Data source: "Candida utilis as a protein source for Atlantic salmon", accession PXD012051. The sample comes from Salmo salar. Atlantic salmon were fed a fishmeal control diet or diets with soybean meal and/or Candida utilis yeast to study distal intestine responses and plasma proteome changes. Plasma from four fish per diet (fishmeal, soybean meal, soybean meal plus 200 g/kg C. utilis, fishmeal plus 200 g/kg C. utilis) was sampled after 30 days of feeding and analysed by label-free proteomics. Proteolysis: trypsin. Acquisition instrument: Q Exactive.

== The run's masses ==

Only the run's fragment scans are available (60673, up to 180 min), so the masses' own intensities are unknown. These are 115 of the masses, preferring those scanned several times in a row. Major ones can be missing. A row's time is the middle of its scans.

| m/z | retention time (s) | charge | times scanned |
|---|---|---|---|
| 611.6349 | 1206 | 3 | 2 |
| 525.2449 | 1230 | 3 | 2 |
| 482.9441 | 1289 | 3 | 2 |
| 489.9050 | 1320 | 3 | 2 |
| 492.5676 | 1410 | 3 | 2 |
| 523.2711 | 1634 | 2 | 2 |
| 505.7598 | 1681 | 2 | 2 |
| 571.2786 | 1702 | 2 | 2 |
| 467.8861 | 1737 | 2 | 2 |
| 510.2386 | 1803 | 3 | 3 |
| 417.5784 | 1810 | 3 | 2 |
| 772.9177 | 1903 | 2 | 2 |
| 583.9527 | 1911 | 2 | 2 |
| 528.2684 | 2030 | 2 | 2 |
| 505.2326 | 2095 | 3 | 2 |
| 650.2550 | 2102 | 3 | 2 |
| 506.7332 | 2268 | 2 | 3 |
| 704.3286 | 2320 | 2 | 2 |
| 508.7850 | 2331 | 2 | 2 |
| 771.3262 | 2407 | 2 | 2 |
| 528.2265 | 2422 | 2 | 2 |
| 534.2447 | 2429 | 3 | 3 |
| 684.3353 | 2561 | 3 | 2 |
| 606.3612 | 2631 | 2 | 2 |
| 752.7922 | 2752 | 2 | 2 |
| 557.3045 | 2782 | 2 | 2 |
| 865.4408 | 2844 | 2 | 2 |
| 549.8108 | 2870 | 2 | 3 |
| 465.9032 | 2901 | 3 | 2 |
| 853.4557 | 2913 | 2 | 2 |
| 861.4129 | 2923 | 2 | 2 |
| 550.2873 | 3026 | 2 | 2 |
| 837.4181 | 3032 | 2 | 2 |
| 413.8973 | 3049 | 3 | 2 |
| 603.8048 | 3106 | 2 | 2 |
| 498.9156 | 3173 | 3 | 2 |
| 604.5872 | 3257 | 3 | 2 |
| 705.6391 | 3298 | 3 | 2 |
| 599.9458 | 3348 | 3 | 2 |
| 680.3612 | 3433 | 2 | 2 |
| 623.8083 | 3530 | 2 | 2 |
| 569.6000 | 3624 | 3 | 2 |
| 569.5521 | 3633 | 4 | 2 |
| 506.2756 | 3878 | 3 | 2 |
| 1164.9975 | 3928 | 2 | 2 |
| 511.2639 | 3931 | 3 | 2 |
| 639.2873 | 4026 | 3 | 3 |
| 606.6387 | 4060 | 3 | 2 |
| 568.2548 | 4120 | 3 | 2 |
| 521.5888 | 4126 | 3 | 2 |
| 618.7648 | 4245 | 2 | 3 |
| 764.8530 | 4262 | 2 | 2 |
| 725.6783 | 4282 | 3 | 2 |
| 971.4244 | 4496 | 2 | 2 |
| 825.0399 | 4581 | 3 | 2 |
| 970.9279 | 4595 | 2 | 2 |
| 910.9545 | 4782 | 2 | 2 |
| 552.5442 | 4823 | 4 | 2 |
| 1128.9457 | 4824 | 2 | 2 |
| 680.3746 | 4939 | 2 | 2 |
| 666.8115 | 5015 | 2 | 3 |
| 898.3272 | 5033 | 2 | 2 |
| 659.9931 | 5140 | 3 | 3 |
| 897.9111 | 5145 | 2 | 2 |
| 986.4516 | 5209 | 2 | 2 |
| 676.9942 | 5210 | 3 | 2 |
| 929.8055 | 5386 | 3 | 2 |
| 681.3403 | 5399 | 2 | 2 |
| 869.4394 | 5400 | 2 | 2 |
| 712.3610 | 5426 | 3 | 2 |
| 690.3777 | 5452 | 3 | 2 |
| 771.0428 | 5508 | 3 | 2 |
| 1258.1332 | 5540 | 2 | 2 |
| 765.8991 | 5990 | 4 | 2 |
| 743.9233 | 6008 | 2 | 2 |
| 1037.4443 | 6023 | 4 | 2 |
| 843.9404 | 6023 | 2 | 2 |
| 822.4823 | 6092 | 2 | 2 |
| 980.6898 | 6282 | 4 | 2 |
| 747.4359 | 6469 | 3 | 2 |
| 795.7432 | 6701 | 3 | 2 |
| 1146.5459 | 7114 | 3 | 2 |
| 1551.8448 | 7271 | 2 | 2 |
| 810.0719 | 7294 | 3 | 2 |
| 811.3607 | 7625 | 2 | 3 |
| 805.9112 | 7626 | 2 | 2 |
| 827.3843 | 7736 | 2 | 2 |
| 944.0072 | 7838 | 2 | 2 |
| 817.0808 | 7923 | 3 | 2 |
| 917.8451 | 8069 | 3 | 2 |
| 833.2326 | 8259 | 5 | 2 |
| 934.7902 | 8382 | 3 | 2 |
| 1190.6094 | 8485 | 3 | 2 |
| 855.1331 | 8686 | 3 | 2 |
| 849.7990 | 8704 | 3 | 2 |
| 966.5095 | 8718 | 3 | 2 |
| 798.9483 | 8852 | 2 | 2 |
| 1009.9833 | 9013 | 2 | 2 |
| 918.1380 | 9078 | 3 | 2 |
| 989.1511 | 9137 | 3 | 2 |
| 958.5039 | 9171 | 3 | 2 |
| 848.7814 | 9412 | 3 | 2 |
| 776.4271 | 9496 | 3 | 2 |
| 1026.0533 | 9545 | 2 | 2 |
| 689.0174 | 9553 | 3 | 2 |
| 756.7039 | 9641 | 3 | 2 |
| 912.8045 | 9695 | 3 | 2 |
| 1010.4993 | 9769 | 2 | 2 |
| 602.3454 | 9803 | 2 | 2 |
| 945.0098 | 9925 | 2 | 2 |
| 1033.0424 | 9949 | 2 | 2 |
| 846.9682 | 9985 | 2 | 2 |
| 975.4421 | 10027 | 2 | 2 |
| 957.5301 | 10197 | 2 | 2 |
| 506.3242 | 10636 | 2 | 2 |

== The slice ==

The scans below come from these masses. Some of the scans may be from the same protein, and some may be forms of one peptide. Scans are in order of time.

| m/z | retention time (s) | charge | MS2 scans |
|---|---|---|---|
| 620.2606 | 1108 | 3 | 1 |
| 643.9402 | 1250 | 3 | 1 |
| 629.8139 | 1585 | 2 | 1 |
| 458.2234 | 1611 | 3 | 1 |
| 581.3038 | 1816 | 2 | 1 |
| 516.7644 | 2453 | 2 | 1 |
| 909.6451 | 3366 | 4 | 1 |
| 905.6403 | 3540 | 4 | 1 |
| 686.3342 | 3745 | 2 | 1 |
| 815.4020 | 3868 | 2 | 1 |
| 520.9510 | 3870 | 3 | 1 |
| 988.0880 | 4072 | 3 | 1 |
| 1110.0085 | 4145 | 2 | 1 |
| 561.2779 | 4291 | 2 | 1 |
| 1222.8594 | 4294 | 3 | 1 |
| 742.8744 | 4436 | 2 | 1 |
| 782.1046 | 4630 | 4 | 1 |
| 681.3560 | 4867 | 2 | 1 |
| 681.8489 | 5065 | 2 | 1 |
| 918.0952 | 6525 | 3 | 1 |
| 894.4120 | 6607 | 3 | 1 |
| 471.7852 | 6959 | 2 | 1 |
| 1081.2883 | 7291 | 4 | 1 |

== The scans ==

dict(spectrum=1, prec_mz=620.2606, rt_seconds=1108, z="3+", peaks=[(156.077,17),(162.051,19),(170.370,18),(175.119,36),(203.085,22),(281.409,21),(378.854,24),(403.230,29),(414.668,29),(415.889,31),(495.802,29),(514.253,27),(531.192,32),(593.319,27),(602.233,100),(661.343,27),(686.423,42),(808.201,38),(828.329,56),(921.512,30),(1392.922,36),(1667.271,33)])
Marked peaks: 156.077: y(1), 531.192: y(5), 602.233: y(6), 828.329: y(8), 414.668: y(8)^2, 203.085: b(2)
Peptide matches:
  AMAQEKDEQPEAGGC(cam)TH, fairly high, 90%

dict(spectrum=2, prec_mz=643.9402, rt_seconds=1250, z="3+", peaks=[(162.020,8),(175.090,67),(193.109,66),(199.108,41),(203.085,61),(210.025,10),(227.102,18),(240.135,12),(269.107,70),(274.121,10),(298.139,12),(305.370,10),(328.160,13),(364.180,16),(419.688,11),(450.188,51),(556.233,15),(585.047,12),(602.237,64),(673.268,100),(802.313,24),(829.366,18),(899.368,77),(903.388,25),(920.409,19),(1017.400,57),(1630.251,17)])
Against scan 1, the neutral mass is about 71.04 Da heavier. Shared peaks include scan 1's b(2). Shifted by that mass, divided by the ion's charge: scan 1's y(5) to 602.237 (y(6) here), y(6) to 673.268 (y(7) here), y(8) to 899.368 (y(9) here), y(8)^2 to 450.188 (y(9)^2 here).
Marked peaks: 328.160: y(3), 602.237: y(6), 673.268: y(7), 802.313: y(8), 899.368: y(9), 450.188: y(9)^2, 203.085: b(2), 274.121: b(3), 903.388: b(8), 556.233: b(10)-NH3^2, 175.090: a(2), 199.108: PE-CO internal, 227.102: PE internal, 298.139: PEA internal
Peptide matches:
  AMAQEKDEQPEAGGC(cam)THA, fairly high, 90%

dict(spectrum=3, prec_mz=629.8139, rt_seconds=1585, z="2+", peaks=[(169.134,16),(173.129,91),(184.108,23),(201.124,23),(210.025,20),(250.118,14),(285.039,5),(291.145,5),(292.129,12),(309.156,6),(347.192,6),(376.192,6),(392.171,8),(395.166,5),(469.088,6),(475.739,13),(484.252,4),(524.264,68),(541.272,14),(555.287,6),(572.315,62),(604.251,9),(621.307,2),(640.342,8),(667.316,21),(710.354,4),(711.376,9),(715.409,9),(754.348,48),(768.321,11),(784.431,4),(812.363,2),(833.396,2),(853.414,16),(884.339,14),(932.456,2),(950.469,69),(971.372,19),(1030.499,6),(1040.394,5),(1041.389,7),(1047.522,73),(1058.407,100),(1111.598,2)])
Marked peaks: 667.316: y(6), 754.348: y(7), 853.414: y(8), 950.469: y(9), 475.739: y(9)^2, 1047.522: y(10), 524.264: y(10)^2, 309.156: b(3), 932.456: y(9)-H2O, 1030.499: y(10)-NH3, 291.145: b(3)-H2O, 292.129: b(3)-NH3, 184.108: a(2)
Peptide matches:
  NPPPVSGGSQYR, fairly high, 90%

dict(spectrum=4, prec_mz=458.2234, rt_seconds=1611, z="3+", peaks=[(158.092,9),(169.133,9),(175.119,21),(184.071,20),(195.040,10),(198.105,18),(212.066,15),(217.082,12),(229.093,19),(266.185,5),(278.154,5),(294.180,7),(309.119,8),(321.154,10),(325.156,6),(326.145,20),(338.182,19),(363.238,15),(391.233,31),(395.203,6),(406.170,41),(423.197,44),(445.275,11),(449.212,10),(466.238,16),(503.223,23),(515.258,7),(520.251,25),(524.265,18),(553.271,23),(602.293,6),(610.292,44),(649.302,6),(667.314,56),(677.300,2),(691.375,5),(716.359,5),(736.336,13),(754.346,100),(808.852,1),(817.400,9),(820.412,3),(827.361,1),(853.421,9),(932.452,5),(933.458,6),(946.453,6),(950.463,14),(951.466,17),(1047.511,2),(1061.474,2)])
Compared with scan 3, this peptide measures about 114.04 Da heavier. The peaks in common include scan 3's y(6), y(7), y(8), y(9), y(10) and y(10)^2. Moved by the same mass: scan 3's b(3) to 423.197 (b(4) here).
Marked peaks: 175.119: y(1), 338.182: y(2), 466.238: y(3), 553.271: y(4), 610.292: y(5), 667.314: y(6), 754.346: y(7), 853.421: y(8), 950.463: y(9), 1047.511: y(10), 524.265: y(10)^2, 229.093: b(2), 326.145: b(3), 423.197: b(4), 520.251: b(5), 158.092: y(1)-NH3, 321.154: y(2)-NH3, 449.212: y(3)-NH3, 649.302: y(6)-H2O, 325.156: y(6)-H2O^2, 736.336: y(7)-H2O, 932.452: y(9)-H2O, 515.258: y(10)-H2O^2, 212.066: b(2)-NH3, 309.119: b(3)-NH3, 406.170: b(4)-NH3, 503.223: b(5)-NH3, 602.293: b(6)-NH3, 395.203: a(4), 294.180: PPV internal, 391.233: PPPV internal
Peptide matches:
  NNPPPVSGGSQYR, high, 99%

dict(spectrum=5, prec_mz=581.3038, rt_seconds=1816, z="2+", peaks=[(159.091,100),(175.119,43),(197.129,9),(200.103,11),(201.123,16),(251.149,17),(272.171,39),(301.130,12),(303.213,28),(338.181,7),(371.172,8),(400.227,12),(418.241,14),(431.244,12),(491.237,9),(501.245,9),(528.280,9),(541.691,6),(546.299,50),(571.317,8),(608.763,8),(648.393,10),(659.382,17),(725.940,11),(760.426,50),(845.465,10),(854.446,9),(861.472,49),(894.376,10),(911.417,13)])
Marked peaks: 303.213: y(2), 418.241: y(3), 546.299: y(4), 659.382: y(5), 760.426: y(6), 861.472: y(7), 431.244: y(7)^2, 301.130: b(3), 400.227: y(3)-H2O, 159.091: imm. W
Peptide matches:
  GGWTTIQN(deam)RK, high, 98%

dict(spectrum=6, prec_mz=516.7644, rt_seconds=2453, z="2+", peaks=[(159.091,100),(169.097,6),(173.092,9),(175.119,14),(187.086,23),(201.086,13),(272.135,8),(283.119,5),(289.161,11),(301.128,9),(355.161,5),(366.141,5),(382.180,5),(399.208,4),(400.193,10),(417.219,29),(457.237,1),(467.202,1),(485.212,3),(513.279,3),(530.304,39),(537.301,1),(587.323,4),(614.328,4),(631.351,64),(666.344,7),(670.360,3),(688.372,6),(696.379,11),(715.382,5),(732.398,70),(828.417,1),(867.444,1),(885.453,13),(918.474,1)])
Compared with scan 5, this peptide measures about 129.08 Da lighter. Shared peaks include that scan's b(3). Moved by the same mass: that scan's y(3) to 289.161 (y(2) here), y(4) to 417.219 (y(3) here), y(5) to 530.304 (y(4) here), y(6) to 631.351 (y(5) here), y(7) to 732.398 (y(6) here).
Marked peaks: 175.119: y(1), 289.161: y(2), 417.219: y(3), 530.304: y(4), 631.351: y(5), 732.398: y(6), 918.474: y(7), 301.128: b(3), 272.135: y(2)-NH3, 399.208: y(3)-H2O, 400.193: y(3)-NH3, 513.279: y(4)-NH3, 614.328: y(5)-NH3, 283.119: b(3)-H2O, 485.212: b(5)-H2O, 457.237: TIQN internal, 159.091: imm. W
Peptide matches:
  GGWTTIQNR, high, 99%

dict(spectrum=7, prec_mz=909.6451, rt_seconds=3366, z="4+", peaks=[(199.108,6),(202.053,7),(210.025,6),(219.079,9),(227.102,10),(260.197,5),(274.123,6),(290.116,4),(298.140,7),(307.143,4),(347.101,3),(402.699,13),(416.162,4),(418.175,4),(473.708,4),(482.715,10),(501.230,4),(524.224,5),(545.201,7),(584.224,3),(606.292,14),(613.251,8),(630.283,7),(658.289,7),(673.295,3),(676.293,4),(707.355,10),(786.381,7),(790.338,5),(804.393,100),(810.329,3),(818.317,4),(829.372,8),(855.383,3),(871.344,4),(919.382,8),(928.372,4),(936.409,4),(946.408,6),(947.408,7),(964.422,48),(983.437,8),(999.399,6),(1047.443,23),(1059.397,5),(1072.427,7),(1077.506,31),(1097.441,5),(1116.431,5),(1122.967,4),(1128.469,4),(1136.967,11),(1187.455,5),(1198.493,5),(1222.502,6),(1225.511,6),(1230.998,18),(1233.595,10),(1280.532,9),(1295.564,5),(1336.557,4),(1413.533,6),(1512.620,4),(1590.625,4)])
Marked peaks: 260.197: y(2), 606.292: y(5), 804.393: y(7), 402.699: y(7)^2, 964.422: y(8), 482.715: y(8)^2, 1077.506: y(9), 1233.595: y(11), 219.079: b(2), 290.116: b(3), 418.175: b(4), 790.338: b(7), 919.382: b(8), 1047.443: b(9), 524.224: b(9)^2, 1072.427: b(20)^2, 786.381: y(7)-H2O, 946.408: y(8)-H2O, 473.708: y(8)-H2O^2, 658.289: b(6)-NH3, 855.383: b(8)-CH4SO, 983.437: b(9)-CH4SO, 999.399: b(19)-NH3^2, 199.108: PT internal, 227.102: PE internal, 274.123: LC(cam) internal, 298.140: PEA internal, 347.101: GC(cam)E internal, 416.162: C(cam)PTG internal, 501.230: QEKD internal, 545.201: PTGC(cam)E internal
Peptide matches:
  AM(ox)AQEKDEQPEAGGC(cam)THASEQMGVLC(cam)PTGC(cam)ELK, fairly high, 90%

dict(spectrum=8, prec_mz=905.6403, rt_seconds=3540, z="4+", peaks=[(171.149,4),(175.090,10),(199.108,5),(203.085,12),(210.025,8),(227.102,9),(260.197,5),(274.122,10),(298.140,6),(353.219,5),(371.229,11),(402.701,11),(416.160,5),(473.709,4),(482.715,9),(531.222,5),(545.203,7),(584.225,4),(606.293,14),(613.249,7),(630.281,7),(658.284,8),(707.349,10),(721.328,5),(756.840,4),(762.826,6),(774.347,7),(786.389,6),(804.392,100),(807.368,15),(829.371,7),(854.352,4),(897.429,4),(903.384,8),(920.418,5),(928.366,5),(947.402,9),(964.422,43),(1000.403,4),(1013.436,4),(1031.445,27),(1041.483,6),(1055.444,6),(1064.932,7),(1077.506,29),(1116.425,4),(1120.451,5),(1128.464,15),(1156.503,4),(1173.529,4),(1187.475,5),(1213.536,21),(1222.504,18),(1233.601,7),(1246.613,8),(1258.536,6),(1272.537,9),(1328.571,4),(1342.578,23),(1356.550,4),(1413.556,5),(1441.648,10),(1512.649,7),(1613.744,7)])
Relative to scan 7, this peptide measures about 16.02 Da lighter. Shared peaks include scan 7's y(2), y(5), y(7), y(7)^2, y(8), y(8)^2, y(9) and y(11). Shifted by that mass: scan 7's b(8) to 903.384, b(9) to 1031.445.
Marked peaks: 260.197: y(2), 606.293: y(5), 804.392: y(7), 402.701: y(7)^2, 964.422: y(8), 482.715: y(8)^2, 1077.506: y(9), 1233.601: y(11), 203.085: b(2), 274.122: b(3), 531.222: b(5), 774.347: b(7), 903.384: b(8), 1031.445: b(9), 1328.571: b(12), 1128.464: b(21)^2, 1222.504: b(23)^2, 371.229: y(3)-H2O, 786.389: y(7)-H2O, 947.402: y(8)-NH3, 473.709: y(8)-H2O^2, 1013.436: b(9)-H2O, 1055.444: b(20)-H2O^2, 175.090: a(2), 199.108: PT internal, 227.102: PE internal, 298.140: PEA internal, 416.160: C(cam)PTG internal, 545.203: PTGC(cam)E internal, 658.284: PTGC(cam)EL internal
Peptide matches:
  AMAQEKDEQPEAGGC(cam)THASEQMGVLC(cam)PTGC(cam)ELK, fairly high, 90%

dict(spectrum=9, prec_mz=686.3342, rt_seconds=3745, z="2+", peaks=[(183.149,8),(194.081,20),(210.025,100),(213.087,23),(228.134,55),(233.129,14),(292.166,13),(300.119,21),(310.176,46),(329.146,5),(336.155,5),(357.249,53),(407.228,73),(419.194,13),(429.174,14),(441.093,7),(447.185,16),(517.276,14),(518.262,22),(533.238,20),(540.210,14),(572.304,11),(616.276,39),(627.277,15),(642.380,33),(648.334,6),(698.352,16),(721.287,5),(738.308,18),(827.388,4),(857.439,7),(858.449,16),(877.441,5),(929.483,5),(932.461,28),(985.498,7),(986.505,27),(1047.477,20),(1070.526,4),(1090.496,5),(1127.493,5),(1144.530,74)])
Marked peaks: 310.176: y(2), 407.228: y(3), 698.352: y(5), 1047.477: y(8), 1144.530: y(9), 228.134: b(2), 292.166: y(2)-H2O, 517.276: y(4)-H2O, 518.262: y(4)-NH3, 300.119: PDS internal, 447.185: PDSF internal, 738.308: PDSFYQ internal
Peptide matches:
  VQPDSFYQPYK, high, 99%

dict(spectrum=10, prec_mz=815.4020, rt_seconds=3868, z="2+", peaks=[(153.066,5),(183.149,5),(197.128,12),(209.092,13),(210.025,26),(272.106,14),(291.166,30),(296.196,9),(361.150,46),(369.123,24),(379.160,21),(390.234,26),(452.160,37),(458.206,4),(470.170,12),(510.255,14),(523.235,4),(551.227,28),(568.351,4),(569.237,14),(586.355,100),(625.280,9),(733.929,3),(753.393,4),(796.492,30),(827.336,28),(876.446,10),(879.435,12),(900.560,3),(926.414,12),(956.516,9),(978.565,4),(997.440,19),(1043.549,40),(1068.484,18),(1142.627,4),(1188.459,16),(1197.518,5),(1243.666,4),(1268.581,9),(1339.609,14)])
Marked peaks: 291.166: y(3), 390.234: y(4), 586.355: y(6), 796.492: y(8), 956.516: y(9), 1043.549: y(10), 1142.627: y(11), 1243.666: y(12), 568.351: y(6)-H2O, 209.092: b(2)-H2O, 369.123: b(3)-H2O, 470.170: b(4)-H2O, 569.237: b(5)-H2O, 197.128: PV internal, 296.196: PVV internal, 361.150: C(cam)TV internal, 458.206: PC(cam)TV internal
Peptide matches:
  EPC(cam)TVSC(cam)PIPVVSGK, high, 99%
Another precursor seems to contribute: MC(cam)AAEAAVSDDSFEK [z=2] - 510.255: y(4), 625.280: y(5), 827.336: y(7), 926.414: y(8), 997.440: y(9), 1068.484: y(10), 1197.518: y(11)

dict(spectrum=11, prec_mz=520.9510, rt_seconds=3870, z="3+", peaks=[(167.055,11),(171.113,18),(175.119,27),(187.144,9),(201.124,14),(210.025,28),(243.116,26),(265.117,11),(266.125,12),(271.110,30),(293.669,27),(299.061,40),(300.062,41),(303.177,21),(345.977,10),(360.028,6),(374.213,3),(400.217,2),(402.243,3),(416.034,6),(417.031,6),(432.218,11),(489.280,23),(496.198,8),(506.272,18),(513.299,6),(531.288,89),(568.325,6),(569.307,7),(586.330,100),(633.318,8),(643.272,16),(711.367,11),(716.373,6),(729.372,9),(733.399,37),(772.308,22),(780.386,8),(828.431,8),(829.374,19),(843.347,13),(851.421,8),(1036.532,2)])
Marked peaks: 175.119: y(1), 402.243: y(3), 489.280: y(4), 586.330: y(5), 293.669: y(5)^2, 733.399: y(6), 400.217: b(4), 513.299: b(5), 729.372: b(7), 828.431: b(8), 568.325: y(5)-H2O, 569.307: y(5)-NH3, 716.373: y(6)-NH3, 711.367: b(7)-H2O
Peptide matches:
  AKEAIDTVFPSNIR, high, 99%

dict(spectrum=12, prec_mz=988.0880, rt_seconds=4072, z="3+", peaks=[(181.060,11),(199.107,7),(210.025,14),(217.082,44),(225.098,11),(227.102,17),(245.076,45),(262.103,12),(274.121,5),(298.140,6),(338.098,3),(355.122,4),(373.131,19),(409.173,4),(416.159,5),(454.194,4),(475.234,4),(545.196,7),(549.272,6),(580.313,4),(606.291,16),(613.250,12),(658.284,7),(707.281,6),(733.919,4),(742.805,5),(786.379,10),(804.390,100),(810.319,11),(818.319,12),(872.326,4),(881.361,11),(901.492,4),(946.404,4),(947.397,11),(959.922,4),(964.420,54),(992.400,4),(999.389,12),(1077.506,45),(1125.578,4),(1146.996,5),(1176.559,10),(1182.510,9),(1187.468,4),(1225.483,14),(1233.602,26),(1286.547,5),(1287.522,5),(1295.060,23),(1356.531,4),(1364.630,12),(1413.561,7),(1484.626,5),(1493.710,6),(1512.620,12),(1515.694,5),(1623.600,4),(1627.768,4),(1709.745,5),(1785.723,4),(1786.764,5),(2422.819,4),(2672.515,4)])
Marked peaks: 549.272: y(4), 606.291: y(5), 804.390: y(7), 964.420: y(8), 1077.506: y(9), 1233.602: y(11), 1364.630: y(12), 1295.060: y(24)^2, 245.076: b(2), 373.131: b(3), 786.379: y(7)-H2O, 946.404: y(8)-H2O, 947.397: y(8)-NH3, 1286.547: y(24)-NH3^2, 355.122: b(3)-H2O, 217.082: a(2), 199.107: PT internal, 227.102: PE internal, 274.121: LC(cam) internal, 298.140: PEA internal, 416.159: C(cam)PTG internal, 658.284: PTGC(cam)EL internal
Peptide matches:
  DEQPEAGGC(cam)THASEQMGVLC(cam)PTGC(cam)ELK picked at isotope +1, low, 60%
  DEQPEAGGC(cam)THASEQ(deam)MGVLC(cam)PTGC(cam)ELK, very low, 30%

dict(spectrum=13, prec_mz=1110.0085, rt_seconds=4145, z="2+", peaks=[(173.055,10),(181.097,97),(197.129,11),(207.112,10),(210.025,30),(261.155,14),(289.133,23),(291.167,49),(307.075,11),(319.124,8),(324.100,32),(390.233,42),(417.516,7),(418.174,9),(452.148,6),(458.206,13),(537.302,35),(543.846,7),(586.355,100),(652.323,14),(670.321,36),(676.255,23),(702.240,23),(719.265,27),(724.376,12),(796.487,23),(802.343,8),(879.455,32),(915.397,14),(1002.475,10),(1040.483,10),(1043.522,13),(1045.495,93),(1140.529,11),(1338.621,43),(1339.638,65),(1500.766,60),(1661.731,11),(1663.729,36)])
Marked peaks: 291.167: y(3), 390.233: y(4), 586.355: y(6), 796.487: y(8), 1500.766: y(14), 879.455: y(16)^2, 173.055: b(1), 719.265: b(5), 915.397: b(15)^2, 702.240: b(5)-NH3, 418.174: EC(cam)K internal, 458.206: PC(cam)TV internal
Peptide matches:
  (carb)-EEC(cam)KEPC(cam)TVSC(cam)PIPVVSGK, very low, 30%
  something else, medium, 70%

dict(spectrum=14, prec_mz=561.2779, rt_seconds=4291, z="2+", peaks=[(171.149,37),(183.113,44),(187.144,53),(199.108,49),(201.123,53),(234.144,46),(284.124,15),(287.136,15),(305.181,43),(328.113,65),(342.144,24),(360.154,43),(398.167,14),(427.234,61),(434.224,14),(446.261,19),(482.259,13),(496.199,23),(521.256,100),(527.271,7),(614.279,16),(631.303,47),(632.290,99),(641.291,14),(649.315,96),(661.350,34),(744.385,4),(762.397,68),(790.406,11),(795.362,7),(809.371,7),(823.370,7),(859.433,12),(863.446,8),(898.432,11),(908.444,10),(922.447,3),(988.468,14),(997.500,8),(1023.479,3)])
Marked peaks: 234.144: y(2), 305.181: y(3), 434.224: y(4), 521.256: y(5), 649.315: y(6), 762.397: y(7), 863.446: y(8), 360.154: b(3), 631.303: y(6)-H2O, 632.290: y(6)-NH3, 744.385: y(7)-H2O, 342.144: b(3)-H2O
Peptide matches:
  (pyro)-QFTIQSEASK, high, 99%
Another precursor seems to contribute: VVDPAPDDLTSQALDK [z=3] - 446.261: y(4), 482.259: b(5), 661.350: y(6), 809.371: b(8), 922.447: b(9)

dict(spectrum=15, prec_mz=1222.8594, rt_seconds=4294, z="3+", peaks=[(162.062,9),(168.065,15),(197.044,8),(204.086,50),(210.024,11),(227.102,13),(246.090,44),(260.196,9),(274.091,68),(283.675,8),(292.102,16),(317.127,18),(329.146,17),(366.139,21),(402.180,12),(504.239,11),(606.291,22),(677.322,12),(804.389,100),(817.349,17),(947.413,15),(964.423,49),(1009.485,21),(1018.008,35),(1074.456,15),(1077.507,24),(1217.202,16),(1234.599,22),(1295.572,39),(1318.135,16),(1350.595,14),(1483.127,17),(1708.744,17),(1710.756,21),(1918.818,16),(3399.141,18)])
Marked peaks: 260.196: y(2), 606.291: y(5), 804.389: y(7), 964.423: y(8), 1077.507: y(9), 1350.595: b(25)^2
Peptide matches:
  GTEQEKEEQPEAGGC(cam)THASEQM(ox)GVLC(cam)PTGC(cam)ELK picked at isotope +3, low, 40%
  GTEQEKEEQPEAGGC(cam)TH(ox)ASEQMGVLC(cam)PTGC(cam)ELK picked at isotope +3, very low, 5%
  something else, low, 55%

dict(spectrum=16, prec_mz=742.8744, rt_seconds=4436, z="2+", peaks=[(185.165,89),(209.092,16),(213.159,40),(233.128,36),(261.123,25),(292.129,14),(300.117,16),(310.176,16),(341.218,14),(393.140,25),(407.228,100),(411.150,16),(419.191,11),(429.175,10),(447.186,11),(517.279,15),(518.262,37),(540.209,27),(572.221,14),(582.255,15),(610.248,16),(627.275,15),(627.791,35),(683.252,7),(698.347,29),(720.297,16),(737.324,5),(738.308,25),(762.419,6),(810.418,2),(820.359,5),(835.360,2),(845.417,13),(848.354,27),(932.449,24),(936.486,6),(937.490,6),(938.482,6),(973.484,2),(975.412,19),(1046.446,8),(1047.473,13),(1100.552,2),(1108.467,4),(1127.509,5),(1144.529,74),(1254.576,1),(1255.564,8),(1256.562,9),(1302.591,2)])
Against scan 9, the neutral mass is about 113.08 Da heavier. Shared peaks include scan 9's y(2), y(3), y(5), y(8) and y(9). Shifted by that mass: that scan's b(2) to 341.218 (b(3) here).
Marked peaks: 310.176: y(2), 407.228: y(3), 698.347: y(5), 845.417: y(6), 932.449: y(7), 1047.473: y(8), 1144.529: y(9), 213.159: b(2), 341.218: b(3), 517.279: y(4)-H2O, 518.262: y(4)-NH3, 1127.509: y(9)-NH3, 1254.576: y(10)-H2O, 1255.564: y(10)-NH3, 627.791: y(10)-H2O^2, 185.165: a(2), 233.128: PY-CO internal, 261.123: PY internal, 292.129: YQ internal, 300.117: PDS internal, 447.186: PDSF internal, 610.248: PDSFY internal, 738.308: PDSFYQ internal, 1256.562: y(10)-NH3+i
Peptide matches:
  LVQPDSFYQPYK, high, 99%

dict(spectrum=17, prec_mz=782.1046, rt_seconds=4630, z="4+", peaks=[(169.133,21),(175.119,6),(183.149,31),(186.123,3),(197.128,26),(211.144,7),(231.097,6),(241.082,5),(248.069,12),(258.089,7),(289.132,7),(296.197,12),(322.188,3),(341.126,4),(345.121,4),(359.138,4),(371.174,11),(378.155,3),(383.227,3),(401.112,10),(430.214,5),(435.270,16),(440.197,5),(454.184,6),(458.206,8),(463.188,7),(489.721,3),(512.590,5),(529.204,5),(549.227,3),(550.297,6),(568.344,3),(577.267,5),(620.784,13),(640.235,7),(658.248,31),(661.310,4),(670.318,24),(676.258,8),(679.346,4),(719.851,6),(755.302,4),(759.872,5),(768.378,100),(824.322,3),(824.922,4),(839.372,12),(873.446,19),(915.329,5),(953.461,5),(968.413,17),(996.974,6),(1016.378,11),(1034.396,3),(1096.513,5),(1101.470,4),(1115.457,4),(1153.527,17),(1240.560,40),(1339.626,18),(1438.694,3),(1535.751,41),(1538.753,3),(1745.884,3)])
Marked peaks: 175.119: y(1), 322.188: y(2), 435.270: y(3), 550.297: y(4), 679.346: y(5), 839.372: y(6), 968.413: y(7), 1096.513: y(8), 1153.527: y(9), 577.267: y(9)^2, 1240.560: y(10), 620.784: y(10)^2, 1339.626: y(11), 670.318: y(11)^2, 1438.694: y(12), 719.851: y(12)^2, 1535.751: y(13), 768.378: y(13)^2, 512.590: y(13)^3, 824.922: y(14)^2, 1745.884: y(15), 873.446: y(15)^2, 953.461: y(16)^2, 996.974: y(17)^2, 676.258: b(5), 1034.396: b(8), 661.310: y(11)-H2O^2, 759.872: y(13)-NH3^2, 241.082: b(2)-H2O, 401.112: b(3)-H2O, 529.204: b(4)-H2O, 658.248: b(5)-H2O, 755.302: b(6)-H2O, 378.155: b(6)-H2O^2, 915.329: b(7)-H2O, 1016.378: b(8)-H2O, 1115.457: b(9)-H2O, 231.097: a(2), 169.133: PV-CO internal, 183.149: PI-CO internal, 186.123: GK internal, 197.128: PV internal, 211.144: PI internal, 248.069: SC(cam) internal, 258.089: PC(cam) internal, 289.132: C(cam)K internal, 296.197: PVV internal, 341.126: PC(cam)T-H2O internal, 345.121: SC(cam)P internal, 359.138: PC(cam)T internal, 371.174: C(cam)PI internal, 383.227: PVVS internal, 458.206: PC(cam)TV internal, 568.344: PVVSGK internal
Peptide matches:
  EEC(cam)KEPC(cam)TVSC(cam)PIPVVSGKEC(cam)EDIFR, high, 99%

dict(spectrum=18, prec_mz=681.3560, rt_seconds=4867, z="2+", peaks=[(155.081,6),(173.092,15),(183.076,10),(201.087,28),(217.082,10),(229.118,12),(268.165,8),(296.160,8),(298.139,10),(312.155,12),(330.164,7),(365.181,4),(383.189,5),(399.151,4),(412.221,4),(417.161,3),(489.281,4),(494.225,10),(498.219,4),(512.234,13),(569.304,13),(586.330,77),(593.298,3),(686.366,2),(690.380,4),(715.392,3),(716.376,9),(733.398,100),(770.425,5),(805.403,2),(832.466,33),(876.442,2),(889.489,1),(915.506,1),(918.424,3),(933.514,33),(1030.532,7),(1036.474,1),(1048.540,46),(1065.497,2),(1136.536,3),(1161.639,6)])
Compared with scan 11, this peptide measures about 199.13 Da lighter. Recurring here: that scan's y(4), y(5) and y(6). Moved by the same mass: that scan's b(4) to 201.087 (b(2) here).
Marked peaks: 489.281: y(4), 586.330: y(5), 733.398: y(6), 832.466: y(7), 933.514: y(8), 1048.540: y(9), 201.087: b(2), 569.304: y(5)-NH3, 715.392: y(6)-H2O, 716.376: y(6)-NH3, 915.506: y(8)-H2O, 1030.532: y(9)-H2O, 183.076: b(2)-H2O, 296.160: b(3)-H2O, 512.234: b(5)-H2O, 173.092: a(2), 217.082: DT internal, 229.118: ID internal, 312.155: IDT-H2O internal, 330.164: IDT internal, 412.221: PSNI internal
Peptide matches:
  EAIDTVFPSNIR, high, 99%

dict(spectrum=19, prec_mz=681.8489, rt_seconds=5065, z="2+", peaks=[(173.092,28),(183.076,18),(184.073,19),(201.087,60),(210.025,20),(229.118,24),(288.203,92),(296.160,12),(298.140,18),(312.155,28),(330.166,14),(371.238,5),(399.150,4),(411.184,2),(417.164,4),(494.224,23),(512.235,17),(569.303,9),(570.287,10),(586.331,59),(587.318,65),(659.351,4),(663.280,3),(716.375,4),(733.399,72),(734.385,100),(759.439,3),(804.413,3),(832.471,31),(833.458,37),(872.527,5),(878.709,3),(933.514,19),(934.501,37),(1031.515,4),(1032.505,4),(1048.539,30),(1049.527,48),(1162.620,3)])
Compared with scan 18, this peptide measures about 0.99 Da heavier. Recurring here: that scan's b(2). Moved by the same mass: that scan's y(5) to 587.318, y(6) to 734.385, y(7) to 833.458, y(8) to 934.501, y(9) to 1049.527.
Marked peaks: 288.203: y(2), 587.318: y(5), 734.385: y(6), 833.458: y(7), 934.501: y(8), 1049.527: y(9), 1162.620: y(10), 201.087: b(2), 569.303: y(5)-H2O, 570.287: y(5)-NH3, 716.375: y(6)-H2O, 1031.515: y(9)-H2O, 1032.505: y(9)-NH3, 183.076: b(2)-H2O, 296.160: b(3)-H2O, 411.184: b(4)-H2O, 512.235: b(5)-H2O, 173.092: a(2), 229.118: ID internal, 312.155: IDT-H2O internal, 330.166: IDT internal
Peptide matches:
  EAIDTVFPSN(deam)IR, high, 98%

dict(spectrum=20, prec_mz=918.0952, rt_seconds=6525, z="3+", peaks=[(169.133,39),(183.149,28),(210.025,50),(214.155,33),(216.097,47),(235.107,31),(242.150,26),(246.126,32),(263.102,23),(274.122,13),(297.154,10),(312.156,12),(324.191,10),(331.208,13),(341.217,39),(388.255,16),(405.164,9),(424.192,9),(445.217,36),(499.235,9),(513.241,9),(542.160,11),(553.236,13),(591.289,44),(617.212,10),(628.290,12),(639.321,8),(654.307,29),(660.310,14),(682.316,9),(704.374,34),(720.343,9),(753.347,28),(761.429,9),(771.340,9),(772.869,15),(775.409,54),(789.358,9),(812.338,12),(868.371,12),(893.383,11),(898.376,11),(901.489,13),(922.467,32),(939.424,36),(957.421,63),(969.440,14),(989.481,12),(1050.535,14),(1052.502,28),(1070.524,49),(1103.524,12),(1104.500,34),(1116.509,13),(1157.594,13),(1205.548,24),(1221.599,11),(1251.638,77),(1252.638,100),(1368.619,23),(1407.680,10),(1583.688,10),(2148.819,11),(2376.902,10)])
Marked peaks: 445.217: y(4), 660.310: y(6), 789.358: y(7), 989.481: y(9), 1104.500: y(10), 1205.548: y(11), 1368.619: y(12), 1583.688: y(14), 242.150: b(2), 341.217: b(3), 957.421: b(9), 1070.524: b(10), 771.340: y(7)-H2O, 324.191: b(3)-NH3, 654.307: b(6)-NH3, 939.424: b(9)-H2O, 1052.502: b(10)-H2O, 214.155: a(2), 424.192: SQHA internal
Peptide matches:
  QLVSNENGDLVSQYTDSLESQHAFA, high, 99%

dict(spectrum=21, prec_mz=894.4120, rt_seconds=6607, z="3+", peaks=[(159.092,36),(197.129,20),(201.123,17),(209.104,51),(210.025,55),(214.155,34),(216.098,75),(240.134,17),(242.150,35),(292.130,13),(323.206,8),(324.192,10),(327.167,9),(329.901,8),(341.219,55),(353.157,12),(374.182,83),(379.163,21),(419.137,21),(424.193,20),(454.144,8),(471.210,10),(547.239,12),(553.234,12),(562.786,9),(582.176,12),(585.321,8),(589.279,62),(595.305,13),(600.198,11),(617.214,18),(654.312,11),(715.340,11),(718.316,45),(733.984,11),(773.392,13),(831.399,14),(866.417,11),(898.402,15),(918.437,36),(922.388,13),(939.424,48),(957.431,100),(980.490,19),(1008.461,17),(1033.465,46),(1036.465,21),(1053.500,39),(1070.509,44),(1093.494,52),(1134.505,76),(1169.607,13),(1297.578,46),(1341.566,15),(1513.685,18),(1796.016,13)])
Compared with scan 20, the neutral mass is about 71.05 Da lighter. The peaks in common include that scan's b(2), b(3), b(9) and b(10). Shifted by that mass: scan 20's y(7) to 718.316 (y(6) here), y(9) to 918.437 (y(8) here), y(10) to 1033.465 (y(9) here), y(11) to 1134.505 (y(10) here), y(12) to 1297.578 (y(11) here).
Marked peaks: 374.182: y(3), 589.279: y(5), 718.316: y(6), 831.399: y(7), 918.437: y(8), 1033.465: y(9), 1134.505: y(10), 1297.578: y(11), 242.150: b(2), 341.219: b(3), 957.431: b(9), 1070.509: b(10), 323.206: b(3)-H2O, 324.192: b(3)-NH3, 654.312: b(6)-NH3, 939.424: b(9)-H2O, 1053.500: b(10)-NH3, 214.155: a(2), 201.123: SL internal, 209.104: HA internal, 216.098: SQ internal, 292.130: QY internal, 353.157: SQH internal, 379.163: SQY internal, 424.193: SQHA internal
Peptide matches:
  QLVSNENGDLVSQYTDSLESQHAF, high, 99%

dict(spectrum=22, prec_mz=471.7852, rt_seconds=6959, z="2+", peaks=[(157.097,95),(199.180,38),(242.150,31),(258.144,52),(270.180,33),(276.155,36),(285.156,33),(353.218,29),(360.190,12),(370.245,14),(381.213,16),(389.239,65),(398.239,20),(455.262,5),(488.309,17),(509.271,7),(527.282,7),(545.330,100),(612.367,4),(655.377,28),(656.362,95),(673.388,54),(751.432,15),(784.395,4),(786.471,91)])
Marked peaks: 276.155: y(2), 389.239: y(3), 488.309: y(4), 545.330: y(5), 673.388: y(6), 786.471: y(7), 157.097: b(1), 270.180: b(2), 398.239: b(3), 455.262: b(4), 258.144: y(2)-H2O, 655.377: y(6)-H2O, 656.362: y(6)-NH3, 381.213: b(3)-NH3, 370.245: a(3), 242.150: LQ internal, 285.156: QGV internal
Peptide matches:
  (carb)-ILQGVLEK, fairly high, 90%

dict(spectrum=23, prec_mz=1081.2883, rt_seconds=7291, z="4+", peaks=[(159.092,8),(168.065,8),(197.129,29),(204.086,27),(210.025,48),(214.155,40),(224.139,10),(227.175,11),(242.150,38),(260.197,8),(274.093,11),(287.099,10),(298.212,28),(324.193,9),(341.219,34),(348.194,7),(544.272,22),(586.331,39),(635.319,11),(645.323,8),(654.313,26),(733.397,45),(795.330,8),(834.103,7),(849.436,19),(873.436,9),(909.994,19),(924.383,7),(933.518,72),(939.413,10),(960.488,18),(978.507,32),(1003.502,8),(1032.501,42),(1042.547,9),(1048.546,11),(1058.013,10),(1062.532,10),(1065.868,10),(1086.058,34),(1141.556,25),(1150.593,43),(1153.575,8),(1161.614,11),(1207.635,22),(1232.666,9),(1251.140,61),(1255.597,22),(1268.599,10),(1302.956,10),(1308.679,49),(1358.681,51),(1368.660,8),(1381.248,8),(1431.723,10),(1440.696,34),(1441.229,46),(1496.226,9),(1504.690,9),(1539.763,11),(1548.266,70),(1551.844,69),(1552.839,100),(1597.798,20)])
Marked peaks: 586.331: y(5), 733.397: y(6), 933.518: y(8), 1048.546: y(9), 1161.614: y(10), 1232.666: y(11), 242.150: b(2), 341.219: b(3), 224.139: b(2)-H2O, 324.193: b(3)-NH3, 654.313: b(6)-NH3, 939.413: b(9)-H2O, 214.155: a(2), 287.099: NGD internal, 348.194: TVF internal
Peptide matches:
  QLVSNENGDLVSRYTDDLETQHVFAKEAIDTVFPSNIR picked at isotope +1, low, 40%
  QLVSNEN(deam)GDLVSRYTDDLETQHVFAKEAIDTVFPSNIR, very low, 15%
  something else, low, 45%

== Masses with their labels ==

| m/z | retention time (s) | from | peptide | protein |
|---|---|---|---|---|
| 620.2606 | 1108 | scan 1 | AMAQEKDEQPEAGGC(cam)TH | Fibrinogen beta chain (A0A1S3NAJ7) |
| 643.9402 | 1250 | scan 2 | AMAQEKDEQPEAGGC(cam)THA | Fibrinogen beta chain (A0A1S3NAJ7) |
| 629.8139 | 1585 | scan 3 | NPPPVSGGSQYR | Fibrinogen beta chain (A0A1S3NAJ7) |
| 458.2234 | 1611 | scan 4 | NNPPPVSGGSQYR | Fibrinogen beta chain (A0A1S3NAJ7) |
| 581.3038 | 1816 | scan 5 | GGWTTIQN(deam)RK | Fibrinogen beta chain (A0A1S3NAJ7) |
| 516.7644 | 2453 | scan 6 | GGWTTIQNR | Fibrinogen beta chain (A0A1S3NAJ7) |
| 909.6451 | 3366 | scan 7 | AM(ox)AQEKDEQPEAGGC(cam)THASEQMGVLC(cam)PTGC(cam)ELK | Fibrinogen beta chain (A0A1S3NAJ7) |
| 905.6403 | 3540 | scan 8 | AMAQEKDEQPEAGGC(cam)THASEQMGVLC(cam)PTGC(cam)ELK | Fibrinogen beta chain (A0A1S3NAJ7) |
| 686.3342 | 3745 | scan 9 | VQPDSFYQPYK | Fibrinogen beta chain (A0A1S3NAJ7) |
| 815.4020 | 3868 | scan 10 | EPC(cam)TVSC(cam)PIPVVSGK | Fibrinogen beta chain (A0A1S3NAJ7) |
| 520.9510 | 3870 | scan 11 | AKEAIDTVFPSNIR | Fibrinogen beta chain (A0A1S3NAJ7) |
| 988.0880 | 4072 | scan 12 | DEQPEAGGC(cam)THASEQMGVLC(cam)PTGC(cam)ELK picked at isotope +1 (uncertain) | Fibrinogen beta chain (A0A1S3NAJ7) |
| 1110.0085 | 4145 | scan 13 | (carb)-EEC(cam)KEPC(cam)TVSC(cam)PIPVVSGK (only a guess) | Fibrinogen beta chain (A0A1S3NAJ7), if the peptide is right |
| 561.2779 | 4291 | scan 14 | (pyro)-QFTIQSEASK | a variant or close relative of Fibrinogen beta chain (A0A1S3NAJ7) |
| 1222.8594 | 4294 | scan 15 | GTEQEKEEQPEAGGC(cam)THASEQM(ox)GVLC(cam)PTGC(cam)ELK picked at isotope +3 (only a guess) | a variant or close relative of Fibrinogen beta chain (A0A1S3NAJ7), if the peptide is right |
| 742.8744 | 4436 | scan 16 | LVQPDSFYQPYK | Fibrinogen beta chain (A0A1S3NAJ7) |
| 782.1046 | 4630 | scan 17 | EEC(cam)KEPC(cam)TVSC(cam)PIPVVSGKEC(cam)EDIFR | Fibrinogen beta chain (A0A1S3NAJ7) |
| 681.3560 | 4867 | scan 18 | EAIDTVFPSNIR | Fibrinogen beta chain (A0A1S3NAJ7) |
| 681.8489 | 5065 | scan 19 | EAIDTVFPSN(deam)IR | Fibrinogen beta chain (A0A1S3NAJ7) |
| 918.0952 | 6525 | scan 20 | QLVSNENGDLVSQYTDSLESQHAFA | Fibrinogen beta chain (A0A1S3NAJ7) |
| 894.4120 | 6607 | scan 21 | QLVSNENGDLVSQYTDSLESQHAF | Fibrinogen beta chain (A0A1S3NAJ7) |
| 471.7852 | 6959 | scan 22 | (carb)-ILQGVLEK | Fibrinogen beta chain (A0A1S3NAJ7) |
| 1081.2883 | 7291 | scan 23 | QLVSNENGDLVSRYTDDLETQHVFAKEAIDTVFPSNIR picked at isotope +1 (only a guess) | a variant or close relative of Fibrinogen beta chain (A0A1S3NAJ7), if the peptide is right |

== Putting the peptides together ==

- Scans 1, 2, 3, 4, 5, 6, 7, 8, 9, 10, 11, 12, 14, 16, 17, 18, 19, 20, 21 and 22: 18 peptides of Fibrinogen beta chain (LOC106578170, A0A1S3NAJ7) or of its close relatives. Scans 13, 15 and 23 may belong here too.